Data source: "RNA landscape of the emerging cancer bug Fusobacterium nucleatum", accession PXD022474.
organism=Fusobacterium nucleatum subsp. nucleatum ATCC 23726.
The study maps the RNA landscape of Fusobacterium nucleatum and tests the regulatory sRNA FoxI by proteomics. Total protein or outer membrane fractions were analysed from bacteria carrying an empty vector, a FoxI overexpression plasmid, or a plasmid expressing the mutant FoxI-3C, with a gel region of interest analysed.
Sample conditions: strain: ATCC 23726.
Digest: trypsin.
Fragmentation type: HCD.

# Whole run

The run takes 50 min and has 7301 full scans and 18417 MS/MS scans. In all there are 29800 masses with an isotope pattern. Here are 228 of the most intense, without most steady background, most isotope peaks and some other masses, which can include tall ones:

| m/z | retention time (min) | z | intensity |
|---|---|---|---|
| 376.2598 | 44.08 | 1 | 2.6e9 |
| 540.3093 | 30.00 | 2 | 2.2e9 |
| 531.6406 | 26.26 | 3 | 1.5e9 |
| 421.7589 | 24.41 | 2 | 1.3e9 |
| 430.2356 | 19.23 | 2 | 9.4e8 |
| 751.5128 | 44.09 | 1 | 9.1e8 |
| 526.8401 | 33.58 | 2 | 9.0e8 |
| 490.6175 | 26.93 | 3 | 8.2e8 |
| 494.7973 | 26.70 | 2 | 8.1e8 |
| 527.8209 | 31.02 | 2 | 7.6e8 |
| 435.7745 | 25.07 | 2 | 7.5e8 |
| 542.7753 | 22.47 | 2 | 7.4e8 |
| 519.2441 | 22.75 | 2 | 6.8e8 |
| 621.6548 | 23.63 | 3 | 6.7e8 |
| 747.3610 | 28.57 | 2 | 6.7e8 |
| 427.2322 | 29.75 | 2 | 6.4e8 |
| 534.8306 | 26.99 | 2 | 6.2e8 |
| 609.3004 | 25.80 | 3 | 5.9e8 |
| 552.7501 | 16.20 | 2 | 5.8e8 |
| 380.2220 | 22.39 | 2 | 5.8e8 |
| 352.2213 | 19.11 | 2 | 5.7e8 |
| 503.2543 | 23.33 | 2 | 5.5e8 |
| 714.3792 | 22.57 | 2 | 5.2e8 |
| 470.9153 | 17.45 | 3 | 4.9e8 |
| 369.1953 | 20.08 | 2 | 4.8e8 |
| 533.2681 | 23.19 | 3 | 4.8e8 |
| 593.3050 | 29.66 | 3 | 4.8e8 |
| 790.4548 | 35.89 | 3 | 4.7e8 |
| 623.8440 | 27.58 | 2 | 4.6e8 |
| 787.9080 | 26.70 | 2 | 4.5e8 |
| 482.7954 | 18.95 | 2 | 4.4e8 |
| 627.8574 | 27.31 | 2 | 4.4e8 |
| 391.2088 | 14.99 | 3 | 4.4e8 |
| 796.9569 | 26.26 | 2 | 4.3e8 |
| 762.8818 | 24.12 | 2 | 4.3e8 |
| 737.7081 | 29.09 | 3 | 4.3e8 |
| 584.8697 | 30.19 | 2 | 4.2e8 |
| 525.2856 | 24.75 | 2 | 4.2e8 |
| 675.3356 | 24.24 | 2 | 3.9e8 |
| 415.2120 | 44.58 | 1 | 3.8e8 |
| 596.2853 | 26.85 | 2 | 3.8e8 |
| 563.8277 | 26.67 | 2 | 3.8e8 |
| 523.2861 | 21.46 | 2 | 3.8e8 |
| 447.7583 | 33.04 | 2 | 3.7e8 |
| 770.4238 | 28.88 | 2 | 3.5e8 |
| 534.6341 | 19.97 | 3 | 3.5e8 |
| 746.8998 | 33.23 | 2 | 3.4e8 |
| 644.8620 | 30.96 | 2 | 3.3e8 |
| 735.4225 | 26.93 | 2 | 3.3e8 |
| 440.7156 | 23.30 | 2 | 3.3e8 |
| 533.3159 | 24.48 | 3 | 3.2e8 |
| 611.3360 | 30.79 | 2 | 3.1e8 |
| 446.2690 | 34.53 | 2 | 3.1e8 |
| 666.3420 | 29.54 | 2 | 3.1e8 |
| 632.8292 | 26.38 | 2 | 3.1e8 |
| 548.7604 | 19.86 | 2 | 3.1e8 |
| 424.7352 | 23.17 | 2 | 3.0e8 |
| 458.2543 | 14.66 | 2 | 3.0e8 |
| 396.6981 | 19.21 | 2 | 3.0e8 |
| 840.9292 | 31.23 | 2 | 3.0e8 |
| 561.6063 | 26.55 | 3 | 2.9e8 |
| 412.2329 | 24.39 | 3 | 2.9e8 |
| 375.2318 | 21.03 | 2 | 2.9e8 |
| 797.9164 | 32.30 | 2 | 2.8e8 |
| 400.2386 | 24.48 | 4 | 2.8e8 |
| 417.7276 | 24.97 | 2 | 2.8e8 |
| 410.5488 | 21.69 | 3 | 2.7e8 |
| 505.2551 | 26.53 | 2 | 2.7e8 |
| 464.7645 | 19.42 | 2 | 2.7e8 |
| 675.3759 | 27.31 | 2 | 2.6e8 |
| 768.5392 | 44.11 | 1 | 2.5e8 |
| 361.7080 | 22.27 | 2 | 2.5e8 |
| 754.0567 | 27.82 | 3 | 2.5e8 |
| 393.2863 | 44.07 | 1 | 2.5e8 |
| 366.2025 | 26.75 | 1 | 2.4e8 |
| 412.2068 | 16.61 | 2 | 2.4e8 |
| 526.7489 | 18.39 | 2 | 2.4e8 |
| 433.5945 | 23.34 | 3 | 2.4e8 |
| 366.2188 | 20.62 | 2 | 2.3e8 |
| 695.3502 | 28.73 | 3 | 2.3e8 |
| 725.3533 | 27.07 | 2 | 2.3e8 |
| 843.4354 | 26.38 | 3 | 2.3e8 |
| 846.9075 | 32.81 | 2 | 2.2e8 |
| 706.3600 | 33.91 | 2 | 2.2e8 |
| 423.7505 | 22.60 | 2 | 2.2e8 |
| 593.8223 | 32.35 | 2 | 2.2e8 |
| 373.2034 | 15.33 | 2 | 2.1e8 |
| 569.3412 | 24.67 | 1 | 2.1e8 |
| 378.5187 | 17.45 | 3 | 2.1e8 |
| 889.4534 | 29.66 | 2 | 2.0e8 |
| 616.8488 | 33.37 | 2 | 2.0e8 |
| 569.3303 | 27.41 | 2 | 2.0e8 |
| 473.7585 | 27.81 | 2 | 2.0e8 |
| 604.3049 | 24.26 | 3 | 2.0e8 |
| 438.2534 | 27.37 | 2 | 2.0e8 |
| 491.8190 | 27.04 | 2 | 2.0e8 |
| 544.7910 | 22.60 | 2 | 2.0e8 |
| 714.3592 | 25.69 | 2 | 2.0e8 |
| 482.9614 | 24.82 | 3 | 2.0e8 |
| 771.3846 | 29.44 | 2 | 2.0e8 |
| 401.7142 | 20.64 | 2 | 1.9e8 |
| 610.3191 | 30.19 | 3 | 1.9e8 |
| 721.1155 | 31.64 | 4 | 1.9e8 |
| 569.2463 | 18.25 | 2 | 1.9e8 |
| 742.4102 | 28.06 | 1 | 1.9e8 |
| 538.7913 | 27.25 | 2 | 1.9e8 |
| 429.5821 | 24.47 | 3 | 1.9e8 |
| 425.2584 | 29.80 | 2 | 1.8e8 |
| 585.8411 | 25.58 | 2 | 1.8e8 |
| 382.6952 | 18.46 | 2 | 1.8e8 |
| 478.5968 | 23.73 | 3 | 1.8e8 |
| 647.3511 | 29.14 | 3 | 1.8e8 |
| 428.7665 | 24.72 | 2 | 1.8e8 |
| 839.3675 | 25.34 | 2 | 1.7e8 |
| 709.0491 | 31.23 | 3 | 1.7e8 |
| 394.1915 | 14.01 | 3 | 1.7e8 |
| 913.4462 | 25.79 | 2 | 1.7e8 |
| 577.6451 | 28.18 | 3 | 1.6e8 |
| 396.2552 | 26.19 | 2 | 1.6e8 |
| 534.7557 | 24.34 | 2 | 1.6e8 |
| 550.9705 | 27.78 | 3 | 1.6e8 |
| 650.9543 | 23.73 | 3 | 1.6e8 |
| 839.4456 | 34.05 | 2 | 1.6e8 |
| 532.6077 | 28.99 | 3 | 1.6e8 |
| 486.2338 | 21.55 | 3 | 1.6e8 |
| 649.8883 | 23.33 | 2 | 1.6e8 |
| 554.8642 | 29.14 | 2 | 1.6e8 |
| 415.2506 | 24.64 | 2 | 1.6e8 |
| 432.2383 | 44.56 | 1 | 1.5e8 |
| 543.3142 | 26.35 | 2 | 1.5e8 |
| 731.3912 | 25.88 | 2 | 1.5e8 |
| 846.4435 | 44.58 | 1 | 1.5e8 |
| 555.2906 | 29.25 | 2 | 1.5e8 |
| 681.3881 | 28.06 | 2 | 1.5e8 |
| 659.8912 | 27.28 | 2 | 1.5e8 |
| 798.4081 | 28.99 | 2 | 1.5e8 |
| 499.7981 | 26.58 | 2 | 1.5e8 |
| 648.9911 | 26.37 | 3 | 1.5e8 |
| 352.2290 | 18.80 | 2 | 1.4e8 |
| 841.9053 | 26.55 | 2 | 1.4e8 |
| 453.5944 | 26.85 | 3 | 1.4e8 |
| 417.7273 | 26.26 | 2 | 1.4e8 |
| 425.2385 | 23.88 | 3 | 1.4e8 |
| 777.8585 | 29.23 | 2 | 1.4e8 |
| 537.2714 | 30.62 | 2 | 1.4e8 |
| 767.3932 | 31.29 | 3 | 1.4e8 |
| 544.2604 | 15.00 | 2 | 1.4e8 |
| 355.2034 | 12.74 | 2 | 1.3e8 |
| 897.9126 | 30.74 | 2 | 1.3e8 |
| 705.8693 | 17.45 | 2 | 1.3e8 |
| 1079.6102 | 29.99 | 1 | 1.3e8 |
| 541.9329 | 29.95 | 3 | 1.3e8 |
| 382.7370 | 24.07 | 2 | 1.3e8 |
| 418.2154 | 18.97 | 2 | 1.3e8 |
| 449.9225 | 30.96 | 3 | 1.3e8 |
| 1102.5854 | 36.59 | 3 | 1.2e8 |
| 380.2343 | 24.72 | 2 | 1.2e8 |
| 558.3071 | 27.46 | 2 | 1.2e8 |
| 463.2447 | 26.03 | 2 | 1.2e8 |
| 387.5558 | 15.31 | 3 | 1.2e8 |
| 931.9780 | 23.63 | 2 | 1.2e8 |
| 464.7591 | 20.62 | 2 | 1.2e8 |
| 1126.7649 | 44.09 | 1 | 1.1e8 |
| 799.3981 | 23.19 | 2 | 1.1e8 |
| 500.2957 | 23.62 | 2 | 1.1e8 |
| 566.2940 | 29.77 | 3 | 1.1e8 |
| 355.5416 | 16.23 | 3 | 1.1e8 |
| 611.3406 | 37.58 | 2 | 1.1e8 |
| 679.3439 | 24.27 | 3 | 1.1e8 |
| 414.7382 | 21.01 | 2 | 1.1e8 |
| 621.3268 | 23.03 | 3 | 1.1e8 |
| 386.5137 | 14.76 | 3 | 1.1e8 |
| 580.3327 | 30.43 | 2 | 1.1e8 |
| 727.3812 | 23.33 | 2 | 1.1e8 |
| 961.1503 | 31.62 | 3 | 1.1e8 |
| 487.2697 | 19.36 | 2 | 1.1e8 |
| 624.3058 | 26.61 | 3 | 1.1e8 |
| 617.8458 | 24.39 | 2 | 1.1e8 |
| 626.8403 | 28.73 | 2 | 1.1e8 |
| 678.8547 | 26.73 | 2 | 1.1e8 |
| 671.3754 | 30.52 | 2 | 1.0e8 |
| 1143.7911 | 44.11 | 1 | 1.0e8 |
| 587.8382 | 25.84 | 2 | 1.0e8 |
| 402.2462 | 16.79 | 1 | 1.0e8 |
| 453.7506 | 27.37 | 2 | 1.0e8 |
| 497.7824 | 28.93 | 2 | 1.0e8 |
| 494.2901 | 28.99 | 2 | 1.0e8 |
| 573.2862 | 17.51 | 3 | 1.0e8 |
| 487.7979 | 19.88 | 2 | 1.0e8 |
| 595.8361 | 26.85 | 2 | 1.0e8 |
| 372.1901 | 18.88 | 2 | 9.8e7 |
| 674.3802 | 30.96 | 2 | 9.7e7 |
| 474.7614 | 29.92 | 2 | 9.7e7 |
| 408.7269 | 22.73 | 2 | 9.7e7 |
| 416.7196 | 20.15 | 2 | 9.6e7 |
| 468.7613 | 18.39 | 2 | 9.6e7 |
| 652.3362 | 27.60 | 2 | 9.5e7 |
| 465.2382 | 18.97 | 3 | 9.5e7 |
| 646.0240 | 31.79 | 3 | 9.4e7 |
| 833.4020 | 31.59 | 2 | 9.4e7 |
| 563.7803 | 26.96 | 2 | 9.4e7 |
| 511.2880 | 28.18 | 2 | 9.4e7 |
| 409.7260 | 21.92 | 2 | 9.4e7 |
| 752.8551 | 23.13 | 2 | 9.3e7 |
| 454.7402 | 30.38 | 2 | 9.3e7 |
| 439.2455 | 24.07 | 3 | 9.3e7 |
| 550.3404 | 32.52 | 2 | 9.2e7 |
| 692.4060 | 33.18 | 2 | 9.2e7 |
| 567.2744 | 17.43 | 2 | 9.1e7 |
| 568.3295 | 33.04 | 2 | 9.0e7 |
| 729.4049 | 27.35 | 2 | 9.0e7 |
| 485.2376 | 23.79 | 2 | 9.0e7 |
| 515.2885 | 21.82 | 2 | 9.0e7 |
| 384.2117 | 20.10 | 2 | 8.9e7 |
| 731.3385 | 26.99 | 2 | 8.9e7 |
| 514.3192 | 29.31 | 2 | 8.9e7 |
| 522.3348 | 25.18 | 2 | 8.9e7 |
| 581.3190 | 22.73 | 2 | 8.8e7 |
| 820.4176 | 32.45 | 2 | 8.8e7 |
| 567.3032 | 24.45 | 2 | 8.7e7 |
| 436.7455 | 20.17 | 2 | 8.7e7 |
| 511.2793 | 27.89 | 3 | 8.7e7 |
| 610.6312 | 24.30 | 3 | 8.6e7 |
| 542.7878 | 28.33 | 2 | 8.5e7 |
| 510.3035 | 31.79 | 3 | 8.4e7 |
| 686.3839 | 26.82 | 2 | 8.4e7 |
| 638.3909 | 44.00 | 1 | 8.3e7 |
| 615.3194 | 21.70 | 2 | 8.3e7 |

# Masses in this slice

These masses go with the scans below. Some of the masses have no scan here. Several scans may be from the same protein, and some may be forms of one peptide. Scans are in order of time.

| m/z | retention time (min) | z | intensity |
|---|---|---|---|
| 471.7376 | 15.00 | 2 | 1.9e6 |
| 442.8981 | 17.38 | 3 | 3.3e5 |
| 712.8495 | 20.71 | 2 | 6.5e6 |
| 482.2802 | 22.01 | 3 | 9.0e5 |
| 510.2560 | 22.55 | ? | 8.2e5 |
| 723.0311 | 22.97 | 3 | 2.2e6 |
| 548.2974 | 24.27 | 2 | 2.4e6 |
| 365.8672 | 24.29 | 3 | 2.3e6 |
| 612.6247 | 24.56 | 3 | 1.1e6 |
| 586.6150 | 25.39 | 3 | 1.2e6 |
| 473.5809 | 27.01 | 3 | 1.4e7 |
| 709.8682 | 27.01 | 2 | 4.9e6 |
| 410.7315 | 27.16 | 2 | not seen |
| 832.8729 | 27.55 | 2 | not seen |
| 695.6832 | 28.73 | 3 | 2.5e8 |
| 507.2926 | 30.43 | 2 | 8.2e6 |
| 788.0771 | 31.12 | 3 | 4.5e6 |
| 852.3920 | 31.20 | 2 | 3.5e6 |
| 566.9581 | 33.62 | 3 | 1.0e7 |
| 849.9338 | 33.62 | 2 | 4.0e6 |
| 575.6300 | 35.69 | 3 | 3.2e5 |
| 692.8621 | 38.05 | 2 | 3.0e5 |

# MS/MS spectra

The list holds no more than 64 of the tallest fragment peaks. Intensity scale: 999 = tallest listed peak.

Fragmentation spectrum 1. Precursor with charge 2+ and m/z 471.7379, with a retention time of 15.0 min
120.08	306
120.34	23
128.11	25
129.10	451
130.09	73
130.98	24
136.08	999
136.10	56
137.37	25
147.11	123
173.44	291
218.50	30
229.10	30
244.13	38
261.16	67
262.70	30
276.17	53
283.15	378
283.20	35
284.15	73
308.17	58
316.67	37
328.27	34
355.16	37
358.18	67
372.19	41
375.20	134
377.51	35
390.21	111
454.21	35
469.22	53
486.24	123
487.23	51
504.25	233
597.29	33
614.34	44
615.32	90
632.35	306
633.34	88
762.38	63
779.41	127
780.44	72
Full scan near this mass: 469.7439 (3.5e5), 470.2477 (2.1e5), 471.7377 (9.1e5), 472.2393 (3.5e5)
Ions assigned:
* 147.11 = y1
* 261.16 = y2
* 375.20 = y3
* 504.25 = y4
* 632.35 = y5
* 316.67 = y5^2
* 779.41 = y6
* 390.21 = y6^2
* 129.10 = y1-H2O
* 130.09 = y1-NH3
* 244.13 = y2-NH3
* 358.18 = y3-NH3
* 486.24 = y4-H2O
* 487.23 = y4-NH3
* 614.34 = y5-H2O
* 615.32 = y5-NH3
* 308.17 = y5-NH3^2
* 762.38 = y6-NH3
* 283.15 = a2
* 229.10 = internal NN
* 276.17 = internal FK
* 372.19 = internal KEN
* 120.08 = F immonium
* 136.08 = Y immonium
Ranking:
- YFKENNK, probability 0.98

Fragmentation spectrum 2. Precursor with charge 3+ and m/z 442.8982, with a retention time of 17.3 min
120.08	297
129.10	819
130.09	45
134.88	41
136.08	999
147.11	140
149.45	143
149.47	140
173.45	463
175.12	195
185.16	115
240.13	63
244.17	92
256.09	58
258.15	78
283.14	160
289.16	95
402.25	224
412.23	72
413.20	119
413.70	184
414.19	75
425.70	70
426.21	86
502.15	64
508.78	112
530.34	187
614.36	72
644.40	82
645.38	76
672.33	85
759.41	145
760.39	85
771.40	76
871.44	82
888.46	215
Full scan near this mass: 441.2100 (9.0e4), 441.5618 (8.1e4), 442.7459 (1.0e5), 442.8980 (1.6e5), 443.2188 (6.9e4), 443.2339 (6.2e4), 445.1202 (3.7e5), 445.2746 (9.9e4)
Relative to scan 1, the neutral mass is about 384.21 Da heavier. Shifted by that mass, divided by the ion's charge: scan 1's y3 to 759.41 (y6 here), y4 to 888.46 (y7 here), y5^2 to 508.78 (y8^2 here).
Ions assigned:
* 175.12 = y1
* 289.16 = y2
* 402.25 = y3
* 530.34 = y4
* 644.40 = y5
* 759.41 = y6
* 888.46 = y7
* 508.78 = y8^2
* 871.44 = y7-NH3
* 283.14 = a2
* 240.13 = internal KE-H2O
* 258.15 = internal KE
* 120.08 = F immonium
* 136.08 = Y immonium
Ranking:
- YFKEN(deam)NKINR, probability 0.60
- YFKENN(deam)KINR, probability 0.40
Positional isomers that this scan does not fully resolve.

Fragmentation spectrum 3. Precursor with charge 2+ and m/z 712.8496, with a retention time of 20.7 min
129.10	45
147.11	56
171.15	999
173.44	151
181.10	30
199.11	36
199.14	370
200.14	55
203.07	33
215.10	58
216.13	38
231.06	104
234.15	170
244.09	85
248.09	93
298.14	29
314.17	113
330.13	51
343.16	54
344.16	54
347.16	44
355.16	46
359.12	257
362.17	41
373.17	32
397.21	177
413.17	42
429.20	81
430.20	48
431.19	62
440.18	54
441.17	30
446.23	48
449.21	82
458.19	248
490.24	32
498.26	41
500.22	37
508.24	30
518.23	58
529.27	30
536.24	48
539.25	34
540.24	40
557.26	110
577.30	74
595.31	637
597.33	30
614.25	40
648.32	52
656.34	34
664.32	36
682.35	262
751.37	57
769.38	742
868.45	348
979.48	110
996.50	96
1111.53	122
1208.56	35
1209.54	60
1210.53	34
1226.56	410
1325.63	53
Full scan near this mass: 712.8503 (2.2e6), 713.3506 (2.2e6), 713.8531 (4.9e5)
Ions assigned:
* 147.11 = y1
* 234.15 = y2
* 397.21 = y3
* 498.26 = y4
* 595.31 = y5
* 682.35 = y6
* 769.38 = y7
* 868.45 = y8
* 996.50 = y9
* 1111.53 = y10
* 1226.56 = y11
* 1325.63 = y12
* 199.14 = b2
* 314.17 = b3
* 429.20 = b4
* 557.26 = b5
* 656.34 = b6
* 129.10 = y1-H2O
* 216.13 = y2-H2O
* 577.30 = y5-H2O
* 664.32 = y6-H2O
* 751.37 = y7-H2O
* 979.48 = y9-NH3
* 490.24 = y9-NH3^2
* 1208.56 = y11-H2O
* 1209.54 = y11-NH3
* 539.25 = b5-H2O
* 540.24 = b5-NH3
* 171.15 = a2
* 181.10 = internal PT-H2O
* 199.11 = internal PT
* 203.07 = internal DD-CO
* 215.10 = internal VD
* 231.06 = internal DD
* 244.09 = internal DQ
* 330.13 = internal VDD
* 343.16 = internal DQV
* 344.16 = internal PTY-H2O
* 359.12 = internal DDQ
* 362.17 = internal PTY
* 373.17 = internal SSPT
* 430.20 = internal DQVS
* 449.21 = internal SPTY
* 458.19 = internal VDDQ
Ranking:
- VVDDQVSSPTYSK, probability 0.99

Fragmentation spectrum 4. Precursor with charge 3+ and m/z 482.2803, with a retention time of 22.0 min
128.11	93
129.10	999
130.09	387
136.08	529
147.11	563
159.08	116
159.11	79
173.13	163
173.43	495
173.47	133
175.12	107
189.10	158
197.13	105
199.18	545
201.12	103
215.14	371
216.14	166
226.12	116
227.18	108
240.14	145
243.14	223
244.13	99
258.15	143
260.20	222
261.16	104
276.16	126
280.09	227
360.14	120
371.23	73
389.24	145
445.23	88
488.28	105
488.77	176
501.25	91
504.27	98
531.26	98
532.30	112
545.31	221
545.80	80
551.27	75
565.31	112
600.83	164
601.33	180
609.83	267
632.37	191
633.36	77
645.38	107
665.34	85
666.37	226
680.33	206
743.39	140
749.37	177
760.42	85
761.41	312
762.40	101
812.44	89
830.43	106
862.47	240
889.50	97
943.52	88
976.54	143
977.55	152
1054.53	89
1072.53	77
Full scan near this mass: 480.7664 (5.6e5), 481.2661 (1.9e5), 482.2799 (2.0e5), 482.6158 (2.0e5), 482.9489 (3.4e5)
Ions assigned:
* 147.11 = y1
* 260.20 = y2
* 389.24 = y3
* 504.27 = y4
* 632.37 = y5
* 761.41 = y6
* 889.50 = y7
* 976.54 = y8
* 488.77 = y8^2
* 545.31 = y9^2
* 609.83 = y10^2
* 666.37 = y11^2
* 227.18 = b2
* 129.10 = y1-H2O
* 130.09 = y1-NH3
* 371.23 = y3-H2O
* 743.39 = y6-H2O
* 600.83 = y10-H2O^2
* 199.18 = a2
* 601.33 = y10-H2O^2 13C
* 977.55 = y8 13C
Ranking:
- IIELSKEKDELK, probability 0.99

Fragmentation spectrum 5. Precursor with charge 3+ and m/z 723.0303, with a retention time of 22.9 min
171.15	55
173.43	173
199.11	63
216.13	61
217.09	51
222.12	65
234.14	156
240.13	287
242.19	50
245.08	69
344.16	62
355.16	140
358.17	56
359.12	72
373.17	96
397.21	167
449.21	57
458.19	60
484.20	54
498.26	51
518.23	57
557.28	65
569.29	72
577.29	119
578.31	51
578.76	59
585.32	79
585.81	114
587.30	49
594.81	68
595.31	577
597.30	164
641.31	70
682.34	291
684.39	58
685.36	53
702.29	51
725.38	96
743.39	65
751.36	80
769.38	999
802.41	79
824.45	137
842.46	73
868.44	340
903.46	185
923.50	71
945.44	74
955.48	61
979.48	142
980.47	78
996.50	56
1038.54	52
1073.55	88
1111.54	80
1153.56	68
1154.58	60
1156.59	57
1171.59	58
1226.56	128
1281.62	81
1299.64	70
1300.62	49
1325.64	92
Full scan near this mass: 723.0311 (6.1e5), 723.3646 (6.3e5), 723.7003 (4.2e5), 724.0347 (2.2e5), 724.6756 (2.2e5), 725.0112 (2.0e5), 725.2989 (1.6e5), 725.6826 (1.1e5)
Against scan 3, this peptide measures about 742.38 Da heavier. Shared peaks include scan 3's y5, y6, y7, y8, y9, y10, y11 and y12. Moved by the same mass: scan 3's b4 to 1171.59 (b10 here), b5 to 1299.64 (b11 here).
Ions assigned:
* 234.14 = y2
* 397.21 = y3
* 199.11 = y3^2
* 498.26 = y4
* 595.31 = y5
* 682.34 = y6
* 769.38 = y7
* 868.44 = y8
* 996.50 = y9
* 1111.54 = y10
* 1226.56 = y11
* 1325.64 = y12
* 955.48 = y17^2
* 373.17 = b3
* 743.39 = b6
* 842.46 = b7
* 1171.59 = b10
* 1299.64 = b11
* 216.13 = y2-H2O
* 577.29 = y5-H2O
* 751.36 = y7-H2O
* 979.48 = y9-NH3
* 240.13 = b2-H2O
* 355.16 = b3-H2O
* 484.20 = b4-H2O
* 597.30 = b5-H2O
* 725.38 = b6-H2O
* 824.45 = b7-H2O
* 1038.54 = b9-H2O
* 1153.56 = b10-H2O
* 1281.62 = b11-H2O
* 641.31 = b11-H2O^2
* 242.19 = internal LK
* 245.08 = internal DE
* 359.12 = internal DDQ
* 449.21 = internal SPTY
* 458.19 = internal VDDQ
Ranking:
- EKDELKVVDDQVSSPTYSK, probability 0.99

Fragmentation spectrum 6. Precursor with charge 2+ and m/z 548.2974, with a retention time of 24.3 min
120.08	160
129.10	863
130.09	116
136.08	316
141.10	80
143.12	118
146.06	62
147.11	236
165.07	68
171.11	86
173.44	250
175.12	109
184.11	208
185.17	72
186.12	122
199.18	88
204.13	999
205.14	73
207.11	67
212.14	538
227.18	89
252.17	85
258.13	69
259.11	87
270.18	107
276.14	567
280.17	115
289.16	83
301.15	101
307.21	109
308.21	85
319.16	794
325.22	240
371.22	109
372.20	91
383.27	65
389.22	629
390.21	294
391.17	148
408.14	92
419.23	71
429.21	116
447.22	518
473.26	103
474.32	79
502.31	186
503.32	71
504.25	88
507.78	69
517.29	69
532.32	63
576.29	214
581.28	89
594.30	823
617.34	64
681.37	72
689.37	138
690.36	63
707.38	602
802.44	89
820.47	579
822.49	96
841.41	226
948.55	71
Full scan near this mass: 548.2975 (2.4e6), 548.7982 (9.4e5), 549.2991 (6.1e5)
Ions assigned:
* 147.11 = y1
* 204.13 = y2
* 319.16 = y3
* 447.22 = y5
* 594.30 = y6
* 707.38 = y7
* 820.47 = y8
* 948.55 = y9
* 276.14 = b2
* 389.22 = b3
* 502.31 = b4
* 129.10 = y1-H2O
* 130.09 = y1-NH3
* 186.12 = y2-H2O
* 301.15 = y3-H2O
* 690.36 = y7-NH3
* 212.14 = b2-CH4SO
* 258.13 = b2-H2O
* 259.11 = b2-NH3
* 325.22 = b3-CH4SO
* 371.22 = b3-H2O
* 372.20 = b3-NH3
* 689.37 = b6-NH3
* 474.32 = a4
* 199.18 = internal LI-CO
* 227.18 = internal LI
* 120.08 = F immonium
* 205.14 = y2 13C
Ranking:
- M(ox)KLIFGAN(deam)GK, probability 0.99

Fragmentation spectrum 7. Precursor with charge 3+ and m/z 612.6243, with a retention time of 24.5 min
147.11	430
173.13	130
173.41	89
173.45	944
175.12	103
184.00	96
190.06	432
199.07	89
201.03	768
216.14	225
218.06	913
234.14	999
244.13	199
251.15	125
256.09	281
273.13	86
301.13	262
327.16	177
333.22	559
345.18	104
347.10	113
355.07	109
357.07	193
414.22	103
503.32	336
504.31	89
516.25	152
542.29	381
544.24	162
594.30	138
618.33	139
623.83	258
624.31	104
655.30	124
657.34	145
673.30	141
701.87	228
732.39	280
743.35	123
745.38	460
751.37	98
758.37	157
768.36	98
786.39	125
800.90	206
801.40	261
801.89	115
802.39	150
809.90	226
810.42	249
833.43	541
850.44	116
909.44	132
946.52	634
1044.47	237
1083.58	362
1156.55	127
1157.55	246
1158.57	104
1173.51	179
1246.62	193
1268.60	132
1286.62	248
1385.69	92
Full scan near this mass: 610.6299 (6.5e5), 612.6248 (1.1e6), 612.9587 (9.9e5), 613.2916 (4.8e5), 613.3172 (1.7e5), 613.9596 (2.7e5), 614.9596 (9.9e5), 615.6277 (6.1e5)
Ions assigned:
* 147.11 = y1
* 234.14 = y2
* 333.22 = y3
* 503.32 = y5
* 732.39 = y7
* 833.43 = y8
* 946.52 = y9
* 1083.58 = y10
* 542.29 = y10^2
* 623.83 = y11^2
* 701.87 = y13^2
* 745.38 = y14^2
* 809.90 = y15^2
* 218.06 = b2
* 347.10 = b3
* 216.14 = y2-H2O
* 1385.69 = y13-NH3
* 800.90 = y15-H2O^2
* 801.40 = y15-NH3^2
* 190.06 = a2
* 244.13 = internal SGV
* 251.15 = internal HL
* 273.13 = internal YH-CO
* 301.13 = internal YH
Ranking:
- GC(cam)ESGVYHLTNDGIVSK, probability 0.99

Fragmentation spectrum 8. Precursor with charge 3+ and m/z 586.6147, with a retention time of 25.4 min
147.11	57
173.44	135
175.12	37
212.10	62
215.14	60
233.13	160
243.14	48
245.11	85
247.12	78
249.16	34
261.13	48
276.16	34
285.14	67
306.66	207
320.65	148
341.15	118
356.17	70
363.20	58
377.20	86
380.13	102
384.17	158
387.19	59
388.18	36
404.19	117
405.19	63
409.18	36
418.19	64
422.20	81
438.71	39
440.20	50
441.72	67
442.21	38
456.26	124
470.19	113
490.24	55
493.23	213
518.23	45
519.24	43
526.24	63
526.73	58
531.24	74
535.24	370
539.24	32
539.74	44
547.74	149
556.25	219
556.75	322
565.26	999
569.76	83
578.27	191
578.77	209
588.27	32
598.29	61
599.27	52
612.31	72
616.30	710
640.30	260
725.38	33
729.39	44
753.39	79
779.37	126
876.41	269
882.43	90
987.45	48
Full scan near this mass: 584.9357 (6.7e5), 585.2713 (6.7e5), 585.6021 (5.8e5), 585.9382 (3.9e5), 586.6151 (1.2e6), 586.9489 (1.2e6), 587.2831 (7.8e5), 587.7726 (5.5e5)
Ions assigned:
* 147.11 = y1
* 276.16 = y2
* 405.19 = y3
* 519.24 = y4
* 616.30 = y5
* 779.37 = y6
* 876.41 = y7
* 438.71 = y7^2
* 285.14 = b2
* 422.20 = b3
* 493.23 = b4
* 247.12 = b4^2
* 640.30 = b5
* 320.65 = b5^2
* 753.39 = b6
* 377.20 = b6^2
* 882.43 = b7
* 441.72 = b7^2
* 490.24 = b8^2
* 387.19 = y3-H2O
* 598.29 = y5-H2O
* 599.27 = y5-NH3
* 987.45 = y8-H2O
* 404.19 = b3-H2O
* 612.31 = a5
* 356.17 = internal FHA
* 470.19 = internal PNEE
Ranking:
- HFHAFLEPYPNEEK, probability 0.99

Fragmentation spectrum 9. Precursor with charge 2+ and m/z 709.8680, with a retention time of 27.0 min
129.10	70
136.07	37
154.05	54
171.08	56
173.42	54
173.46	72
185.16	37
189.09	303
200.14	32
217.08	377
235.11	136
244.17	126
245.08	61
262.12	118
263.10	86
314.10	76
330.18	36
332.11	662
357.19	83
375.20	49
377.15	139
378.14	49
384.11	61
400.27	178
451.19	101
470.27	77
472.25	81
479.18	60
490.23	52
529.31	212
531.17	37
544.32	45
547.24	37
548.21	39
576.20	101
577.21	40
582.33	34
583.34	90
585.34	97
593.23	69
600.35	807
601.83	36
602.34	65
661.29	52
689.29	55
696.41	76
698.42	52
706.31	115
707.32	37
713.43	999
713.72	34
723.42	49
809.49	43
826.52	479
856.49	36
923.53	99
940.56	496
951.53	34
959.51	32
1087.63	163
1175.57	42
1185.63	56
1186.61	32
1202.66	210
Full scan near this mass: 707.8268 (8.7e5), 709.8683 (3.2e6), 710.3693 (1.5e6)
Ions assigned:
* 244.17 = y2
* 400.27 = y3
* 529.31 = y4
* 600.35 = y5
* 713.43 = y6
* 826.52 = y7
* 940.56 = y8
* 1087.63 = y9
* 544.32 = y9^2
* 1202.66 = y10
* 601.83 = y10^2
* 217.08 = b2
* 332.11 = b3
* 479.18 = b4
* 593.23 = b5
* 706.31 = b6
* 1175.57 = b10
* 129.10 = y1-H2O
* 582.33 = y5-H2O
* 696.41 = y6-NH3
* 809.49 = y7-NH3
* 923.53 = y8-NH3
* 1185.63 = y10-NH3
* 314.10 = b3-H2O
* 576.20 = b5-NH3
* 689.29 = b6-NH3
* 189.09 = a2
* 451.19 = a4
* 235.11 = internal DF-CO
* 245.08 = internal ED
* 262.12 = internal FN
* 263.10 = internal DF
* 357.19 = internal AER
* 375.20 = internal FNL
* 377.15 = internal DFN
* 470.27 = internal LAER
Ranking:
- SEDFNLLAERPK, probability 0.99

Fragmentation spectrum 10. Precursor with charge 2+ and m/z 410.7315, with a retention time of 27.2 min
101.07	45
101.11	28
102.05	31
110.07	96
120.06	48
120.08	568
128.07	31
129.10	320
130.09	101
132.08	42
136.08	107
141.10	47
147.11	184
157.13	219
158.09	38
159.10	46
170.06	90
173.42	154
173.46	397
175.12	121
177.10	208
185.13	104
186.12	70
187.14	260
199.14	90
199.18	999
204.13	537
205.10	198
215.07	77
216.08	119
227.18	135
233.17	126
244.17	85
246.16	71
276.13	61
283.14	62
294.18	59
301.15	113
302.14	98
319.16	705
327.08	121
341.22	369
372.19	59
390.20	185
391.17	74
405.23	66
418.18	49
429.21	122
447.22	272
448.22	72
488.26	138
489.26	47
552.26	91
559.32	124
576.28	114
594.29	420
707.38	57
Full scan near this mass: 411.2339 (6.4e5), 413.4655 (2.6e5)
Compared with scan 6, this peptide measures about 275.13 Da lighter. Shared peaks include that scan's y1, y2, y3, y5, y6 and y7. Moved by the same mass: scan 6's b4 to 227.18 (b2 here).
Ions assigned:
* 147.11 = y1
* 204.13 = y2
* 319.16 = y3
* 390.20 = y4
* 447.22 = y5
* 594.29 = y6
* 707.38 = y7
* 227.18 = b2
* 129.10 = y1-H2O
* 130.09 = y1-NH3
* 186.12 = y2-H2O
* 301.15 = y3-H2O
* 372.19 = y4-H2O
* 199.18 = a2
* 177.10 = internal FG-CO
* 205.10 = internal FG
* 101.11 = K immonium
* 120.08 = F immonium
Ranking:
- LIFGAN(deam)GK, probability 0.99

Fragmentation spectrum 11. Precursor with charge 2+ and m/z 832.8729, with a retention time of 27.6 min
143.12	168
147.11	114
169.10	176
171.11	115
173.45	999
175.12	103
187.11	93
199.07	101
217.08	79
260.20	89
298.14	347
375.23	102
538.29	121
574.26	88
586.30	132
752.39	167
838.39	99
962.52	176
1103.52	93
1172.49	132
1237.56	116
Ions assigned:
* 147.11 = y1
* 260.20 = y2
* 375.23 = y3
* 538.29 = y4
* 187.11 = b2
* 169.10 = b2-H2O
* 298.14 = b3-H2O
Ranking:
- VSELGDYSM(ox)EYDLK, probability 0.90

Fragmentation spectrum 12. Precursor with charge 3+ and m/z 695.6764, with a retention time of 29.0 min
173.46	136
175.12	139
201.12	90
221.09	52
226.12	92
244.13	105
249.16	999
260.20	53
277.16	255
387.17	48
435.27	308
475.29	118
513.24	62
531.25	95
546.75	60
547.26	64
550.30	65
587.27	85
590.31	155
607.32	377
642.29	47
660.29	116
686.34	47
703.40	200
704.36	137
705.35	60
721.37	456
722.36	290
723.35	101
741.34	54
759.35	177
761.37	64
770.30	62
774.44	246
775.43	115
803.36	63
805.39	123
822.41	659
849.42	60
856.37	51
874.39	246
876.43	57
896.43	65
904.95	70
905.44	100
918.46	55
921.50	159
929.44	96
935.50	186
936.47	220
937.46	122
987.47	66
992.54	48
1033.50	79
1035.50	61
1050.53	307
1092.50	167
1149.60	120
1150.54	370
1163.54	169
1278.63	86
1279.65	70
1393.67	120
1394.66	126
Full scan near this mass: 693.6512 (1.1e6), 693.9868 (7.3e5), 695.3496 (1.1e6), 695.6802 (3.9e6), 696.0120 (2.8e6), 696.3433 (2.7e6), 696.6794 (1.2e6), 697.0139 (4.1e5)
Ions assigned:
* 175.12 = y1
* 435.27 = y3
* 550.30 = y4
* 607.32 = y5
* 721.37 = y6
* 822.41 = y7
* 935.50 = y8
* 1050.53 = y9
* 1149.60 = y10
* 1278.63 = y11
* 1393.67 = y12
* 904.95 = y16^2
* 277.16 = b2
* 1035.50 = b9
* 1150.54 = b10
* 805.39 = y7-NH3
* 918.46 = y8-NH3
* 1033.50 = y9-NH3
* 896.43 = y16-NH3^2
* 249.16 = a2
* 244.13 = internal DK
Ranking:
- YIATDKDEVDITNGDFLR, probability 0.99
Another precursor seems to contribute: YGITREEQDAFALDSQLK/3 at m/z 695.35, with b2 221.09, y2 260.20, y4 475.29, y6 703.40, y7 774.44, b7 849.42, y8 921.50, y9 992.54, b9 1092.50, b10 1163.54

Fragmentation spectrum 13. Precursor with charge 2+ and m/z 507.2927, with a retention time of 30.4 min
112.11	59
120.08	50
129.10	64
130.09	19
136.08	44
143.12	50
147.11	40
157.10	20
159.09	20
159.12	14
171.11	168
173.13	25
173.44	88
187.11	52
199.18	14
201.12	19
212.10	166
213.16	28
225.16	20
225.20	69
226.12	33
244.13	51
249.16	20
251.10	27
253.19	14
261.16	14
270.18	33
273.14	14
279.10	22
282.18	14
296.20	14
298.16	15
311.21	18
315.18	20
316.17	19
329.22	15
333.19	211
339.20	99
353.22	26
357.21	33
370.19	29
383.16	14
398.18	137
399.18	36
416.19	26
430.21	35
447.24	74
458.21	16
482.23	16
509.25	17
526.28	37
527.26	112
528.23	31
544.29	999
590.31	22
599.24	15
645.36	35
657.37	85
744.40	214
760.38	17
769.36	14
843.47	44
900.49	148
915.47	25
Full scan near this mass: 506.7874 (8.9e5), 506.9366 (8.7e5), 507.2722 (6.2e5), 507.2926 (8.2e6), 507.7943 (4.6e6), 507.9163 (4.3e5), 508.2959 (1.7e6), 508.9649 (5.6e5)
Ions assigned:
* 147.11 = y1
* 333.19 = y2
* 447.24 = y3
* 544.29 = y4
* 657.37 = y5
* 744.40 = y6
* 843.47 = y7
* 900.49 = y8
* 171.11 = b2
* 270.18 = b3
* 357.21 = b4
* 129.10 = y1-H2O
* 130.09 = y1-NH3
* 315.18 = y2-H2O
* 316.17 = y2-NH3
* 430.21 = y3-NH3
* 526.28 = y4-H2O
* 527.26 = y4-NH3
* 339.20 = b4-H2O
* 143.12 = a2
* 329.22 = a4
* 157.10 = internal GV
* 173.13 = internal SI-CO
* 187.11 = internal VS
* 201.12 = internal SI
* 212.10 = internal PN
* 226.12 = internal GVS-H2O
* 244.13 = internal GVS
* 398.18 = internal PNW
* 159.09 = W immonium
Ranking:
- LGVSIPNWK, probability 0.99

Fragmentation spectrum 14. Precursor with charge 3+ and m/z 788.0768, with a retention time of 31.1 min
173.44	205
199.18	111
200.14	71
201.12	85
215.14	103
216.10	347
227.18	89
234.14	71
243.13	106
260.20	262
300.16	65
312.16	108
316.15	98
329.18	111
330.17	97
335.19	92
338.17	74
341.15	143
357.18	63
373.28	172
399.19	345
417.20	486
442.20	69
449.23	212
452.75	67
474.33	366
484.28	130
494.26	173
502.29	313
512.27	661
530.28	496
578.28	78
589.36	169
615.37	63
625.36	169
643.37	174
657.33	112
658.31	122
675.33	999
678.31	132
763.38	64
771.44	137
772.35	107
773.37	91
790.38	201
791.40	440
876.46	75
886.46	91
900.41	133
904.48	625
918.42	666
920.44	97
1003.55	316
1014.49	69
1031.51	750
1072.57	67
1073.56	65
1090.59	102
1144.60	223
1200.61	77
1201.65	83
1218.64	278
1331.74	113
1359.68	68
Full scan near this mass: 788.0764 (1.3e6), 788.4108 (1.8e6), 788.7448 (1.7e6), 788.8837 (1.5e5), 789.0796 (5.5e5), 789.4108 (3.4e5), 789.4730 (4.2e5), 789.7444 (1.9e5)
Ions assigned:
* 234.14 = y2
* 335.19 = y3
* 449.23 = y4
* 578.28 = y5
* 675.33 = y6
* 338.17 = y6^2
* 918.42 = y8
* 1031.51 = y9
* 1144.60 = y10
* 1359.68 = y12
* 200.14 = b2
* 678.31 = b6
* 791.40 = b7
* 904.48 = b8
* 452.75 = b8^2
* 1003.55 = b9
* 1090.59 = b10
* 1218.64 = b11
* 1331.74 = b12
* 657.33 = y6-H2O
* 658.31 = y6-NH3
* 772.35 = y7-NH3
* 900.41 = y8-H2O
* 1072.57 = b10-H2O
* 1073.56 = b10-NH3
* 199.18 = internal LL-CO
* 215.14 = internal EL-CO
* 216.10 = internal SQ
* 227.18 = internal LL
* 243.13 = internal EL
* 300.16 = internal GEL
* 341.15 = internal ENP
* 357.18 = internal IEN
* 442.20 = internal PENT
* 484.28 = internal QIIE
Ranking:
- AKYEGELLVSQIIENPENTSK, probability 0.99

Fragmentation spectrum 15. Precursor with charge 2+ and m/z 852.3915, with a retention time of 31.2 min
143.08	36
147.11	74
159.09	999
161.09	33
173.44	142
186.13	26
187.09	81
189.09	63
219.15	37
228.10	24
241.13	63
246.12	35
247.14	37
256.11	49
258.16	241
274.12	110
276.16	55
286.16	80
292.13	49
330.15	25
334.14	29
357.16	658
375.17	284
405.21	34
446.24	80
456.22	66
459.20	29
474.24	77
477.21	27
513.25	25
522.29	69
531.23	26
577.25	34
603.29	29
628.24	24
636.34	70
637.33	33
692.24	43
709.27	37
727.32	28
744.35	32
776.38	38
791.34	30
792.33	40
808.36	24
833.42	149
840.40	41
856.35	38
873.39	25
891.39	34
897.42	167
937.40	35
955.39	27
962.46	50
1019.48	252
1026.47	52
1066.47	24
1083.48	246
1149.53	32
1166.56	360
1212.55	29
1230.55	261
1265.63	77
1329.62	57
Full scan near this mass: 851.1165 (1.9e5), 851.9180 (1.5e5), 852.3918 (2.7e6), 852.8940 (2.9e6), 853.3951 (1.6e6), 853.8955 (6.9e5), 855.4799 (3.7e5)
Ions assigned:
* 147.11 = y1
* 276.16 = y2
* 522.29 = y4
* 636.34 = y5
* 840.40 = y7
* 897.42 = y8
* 1026.47 = y9
* 1083.48 = y10
* 1230.55 = y11
* 1329.62 = y12
* 189.09 = b2
* 375.17 = b3
* 474.24 = b4
* 833.42 = y8-CH4SO
* 962.46 = y9-CH4SO
* 1019.48 = y10-CH4SO
* 1066.47 = y10-NH3
* 1166.56 = y11-CH4SO
* 1212.55 = y11-H2O
* 1265.63 = y12-CH4SO
* 357.16 = b3-H2O
* 456.22 = b4-H2O
* 603.29 = b5-H2O
* 161.09 = a2
* 446.24 = a4
* 256.11 = internal SW-H2O
* 274.12 = internal SW
* 286.16 = internal WV
* 334.14 = internal FGE
* 159.09 = W immonium
Ranking:
- TSWVFGEGGM(ox)NFVEK, probability 0.99

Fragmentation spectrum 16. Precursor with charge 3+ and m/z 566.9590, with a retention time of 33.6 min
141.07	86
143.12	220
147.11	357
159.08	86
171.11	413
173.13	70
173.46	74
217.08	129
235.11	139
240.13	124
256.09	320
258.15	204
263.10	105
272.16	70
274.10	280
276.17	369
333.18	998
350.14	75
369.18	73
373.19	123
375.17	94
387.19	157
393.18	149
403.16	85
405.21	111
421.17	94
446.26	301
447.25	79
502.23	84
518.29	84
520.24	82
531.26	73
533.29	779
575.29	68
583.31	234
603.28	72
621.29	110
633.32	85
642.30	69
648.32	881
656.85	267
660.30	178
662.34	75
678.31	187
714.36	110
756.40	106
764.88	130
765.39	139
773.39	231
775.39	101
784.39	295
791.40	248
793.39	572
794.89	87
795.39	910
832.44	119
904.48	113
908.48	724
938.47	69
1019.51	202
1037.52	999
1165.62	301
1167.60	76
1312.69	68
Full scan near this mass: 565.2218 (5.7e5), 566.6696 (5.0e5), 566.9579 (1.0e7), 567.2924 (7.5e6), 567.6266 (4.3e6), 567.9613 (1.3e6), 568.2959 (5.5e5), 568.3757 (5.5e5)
Ions assigned:
* 147.11 = y1
* 333.18 = y3
* 446.26 = y4
* 533.29 = y5
* 648.32 = y6
* 795.39 = y7
* 908.48 = y8
* 1037.52 = y9
* 1165.62 = y10
* 583.31 = y10^2
* 1312.69 = y11
* 656.85 = y11^2
* 714.36 = y12^2
* 764.88 = y13^2
* 793.39 = y14^2
* 171.11 = b2
* 272.16 = b3
* 387.19 = b4
* 791.40 = b7
* 904.48 = b8
* 258.15 = y2-H2O
* 1019.51 = y9-H2O
* 784.39 = y14-H2O^2
* 369.18 = b4-H2O
* 773.39 = b7-H2O
* 143.12 = a2
* 141.07 = internal GT-H2O
* 159.08 = internal GT
* 217.08 = internal TD
* 235.11 = internal DF-CO
* 256.09 = internal GTD-H2O
* 263.10 = internal DF
* 274.10 = internal GTD
* 350.14 = internal FDS
* 405.21 = internal FKE
* 421.17 = internal GTDF
* 520.24 = internal DFKE
* 765.39 = y13^2 13C
Ranking:
- LGTDFKELFDSIGEK, probability 0.99

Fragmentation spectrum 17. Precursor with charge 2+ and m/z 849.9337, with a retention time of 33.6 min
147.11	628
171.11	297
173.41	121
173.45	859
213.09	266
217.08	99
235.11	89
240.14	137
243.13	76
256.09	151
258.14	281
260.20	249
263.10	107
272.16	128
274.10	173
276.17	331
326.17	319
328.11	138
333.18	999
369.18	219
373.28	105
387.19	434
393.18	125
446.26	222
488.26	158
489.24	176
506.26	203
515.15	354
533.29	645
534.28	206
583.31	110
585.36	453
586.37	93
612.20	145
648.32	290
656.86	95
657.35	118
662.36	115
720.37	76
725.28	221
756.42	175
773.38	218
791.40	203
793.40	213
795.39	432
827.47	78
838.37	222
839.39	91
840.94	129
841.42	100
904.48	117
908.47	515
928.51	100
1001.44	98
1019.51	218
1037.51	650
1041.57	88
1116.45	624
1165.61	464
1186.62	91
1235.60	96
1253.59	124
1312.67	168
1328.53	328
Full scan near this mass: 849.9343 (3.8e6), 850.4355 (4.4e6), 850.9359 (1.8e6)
The same neutral mass as scan 16, at another charge and at about the same time. Recurring here: that scan's y6, y7, y8, y9, y10, y10^2, y11 and y14^2.
Ions assigned:
* 147.11 = y1
* 333.18 = y3
* 446.26 = y4
* 533.29 = y5
* 648.32 = y6
* 795.39 = y7
* 908.47 = y8
* 1037.51 = y9
* 1165.61 = y10
* 583.31 = y10^2
* 1312.67 = y11
* 793.40 = y14^2
* 171.11 = b2
* 272.16 = b3
* 387.19 = b4
* 662.36 = b6
* 791.40 = b7
* 904.48 = b8
* 1253.59 = b11
* 258.14 = y2-H2O
* 1019.51 = y9-H2O
* 369.18 = b4-H2O
* 773.38 = b7-H2O
* 1235.60 = b11-H2O
* 840.94 = p-H2O^2
* 841.42 = p-NH3^2
* 217.08 = internal TD
* 235.11 = internal DF-CO
* 243.13 = internal EL
* 256.09 = internal GTD-H2O
* 263.10 = internal DF
* 274.10 = internal GTD
Ranking:
- LGTDFKELFDSIGEK, probability 0.99

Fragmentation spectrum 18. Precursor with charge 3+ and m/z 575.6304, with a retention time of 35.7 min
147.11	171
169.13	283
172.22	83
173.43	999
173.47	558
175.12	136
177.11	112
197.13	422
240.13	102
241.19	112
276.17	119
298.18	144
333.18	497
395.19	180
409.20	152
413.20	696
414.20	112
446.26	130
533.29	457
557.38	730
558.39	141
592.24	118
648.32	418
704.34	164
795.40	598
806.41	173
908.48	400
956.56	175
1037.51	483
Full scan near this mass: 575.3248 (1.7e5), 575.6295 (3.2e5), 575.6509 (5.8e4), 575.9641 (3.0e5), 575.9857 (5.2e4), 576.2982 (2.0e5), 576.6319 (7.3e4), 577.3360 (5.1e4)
Against scan 16, this peptide measures about 26.01 Da heavier. Shared peaks include that scan's y1, y3, y4, y5, y6, y7, y8 and y9. Shifted by that mass: scan 16's b2 to 197.13, b3 to 298.18, b4 to 413.20.
Ions assigned:
* 147.11 = y1
* 333.18 = y3
* 446.26 = y4
* 533.29 = y5
* 648.32 = y6
* 795.40 = y7
* 908.48 = y8
* 1037.51 = y9
* 197.13 = b2
* 298.18 = b3
* 413.20 = b4
* 395.19 = b4-H2O
* 169.13 = a2
Ranking:
- (+26)-LGTDFKELFDSIGEK, probability 0.90

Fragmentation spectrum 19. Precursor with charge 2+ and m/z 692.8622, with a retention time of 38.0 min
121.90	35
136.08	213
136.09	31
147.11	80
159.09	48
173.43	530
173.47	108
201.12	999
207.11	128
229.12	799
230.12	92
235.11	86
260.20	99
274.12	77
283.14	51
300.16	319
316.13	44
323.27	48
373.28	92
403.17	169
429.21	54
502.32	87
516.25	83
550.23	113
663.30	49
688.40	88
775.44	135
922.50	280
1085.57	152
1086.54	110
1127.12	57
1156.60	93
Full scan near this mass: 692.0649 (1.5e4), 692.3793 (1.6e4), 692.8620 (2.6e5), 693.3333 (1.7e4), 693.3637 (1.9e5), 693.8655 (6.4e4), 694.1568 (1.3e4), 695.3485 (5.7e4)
Ions assigned:
* 147.11 = y1
* 260.20 = y2
* 373.28 = y3
* 502.32 = y4
* 688.40 = y5
* 775.44 = y6
* 922.50 = y7
* 1085.57 = y8
* 1156.60 = y9
* 229.12 = b2
* 300.16 = b3
* 201.12 = a2
* 207.11 = internal AY-CO
* 235.11 = internal AY
* 274.12 = internal SW
* 316.13 = internal WE
* 429.21 = internal WEL
* 550.23 = internal FSWE
* 136.08 = Y immonium
* 159.09 = W immonium
* 230.12 = b2 13C
Ranking:
- DLAYFSWELIK, probability 0.99

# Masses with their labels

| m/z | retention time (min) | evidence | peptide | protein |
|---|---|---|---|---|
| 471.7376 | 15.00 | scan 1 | YFKENNK | rfbD |
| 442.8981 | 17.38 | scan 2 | YFKEN(deam)NKINR (site uncertain) | rfbD |
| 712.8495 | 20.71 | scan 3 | VVDDQVSSPTYSK | rfbD |
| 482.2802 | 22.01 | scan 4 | IIELSKEKDELK | rfbD |
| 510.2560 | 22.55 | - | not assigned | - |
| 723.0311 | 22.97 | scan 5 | EKDELKVVDDQVSSPTYSK | rfbD |
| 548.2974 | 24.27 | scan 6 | M(ox)KLIFGAN(deam)GK | rfbD |
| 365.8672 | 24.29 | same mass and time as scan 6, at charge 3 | M(ox)KLIFGAN(deam)GK | rfbD |
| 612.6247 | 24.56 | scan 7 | GC(cam)ESGVYHLTNDGIVSK | rfbD |
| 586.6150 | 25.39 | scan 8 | HFHAFLEPYPNEEK | tnaA |
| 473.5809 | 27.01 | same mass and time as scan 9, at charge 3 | SEDFNLLAERPK | rfbD |
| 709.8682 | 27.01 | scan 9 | SEDFNLLAERPK | rfbD |
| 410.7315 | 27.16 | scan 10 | LIFGAN(deam)GK | rfbD |
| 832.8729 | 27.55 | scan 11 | VSELGDYSM(ox)EYDLK | tnaA |
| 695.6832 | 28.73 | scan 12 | YIATDKDEVDITNGDFLR | rfbD |
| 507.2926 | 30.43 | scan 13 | LGVSIPNWK | rfbD |
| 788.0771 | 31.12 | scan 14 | AKYEGELLVSQIIENPENTSK | rfbD |
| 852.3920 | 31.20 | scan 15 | TSWVFGEGGM(ox)NFVEK | rfbD |
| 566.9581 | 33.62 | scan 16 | LGTDFKELFDSIGEK | rfbD |
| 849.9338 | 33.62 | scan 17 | LGTDFKELFDSIGEK | rfbD |
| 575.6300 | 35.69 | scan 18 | (+26)-LGTDFKELFDSIGEK | rfbD |
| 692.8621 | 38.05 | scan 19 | DLAYFSWELIK | rfbD |

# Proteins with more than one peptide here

- Scans 1, 2, 3, 4, 5, 6, 7, 9, 10, 12, 13, 14, 15, 16, 17, 18 and 19: 15 peptides of dTDP-4-dehydrorhamnose reductase (rfbD, D5RFH7). These scans cover residues 1-43, 138-158, 164-214, 216-232, 254-265, 278-286 and 292-301 of its 307 residues.
- Scans 8 and 11: 2 peptides of Beta-eliminating lyase (tnaA, D5RF17). These scans cover residues 461-474 and 532-545 of its 545 residues.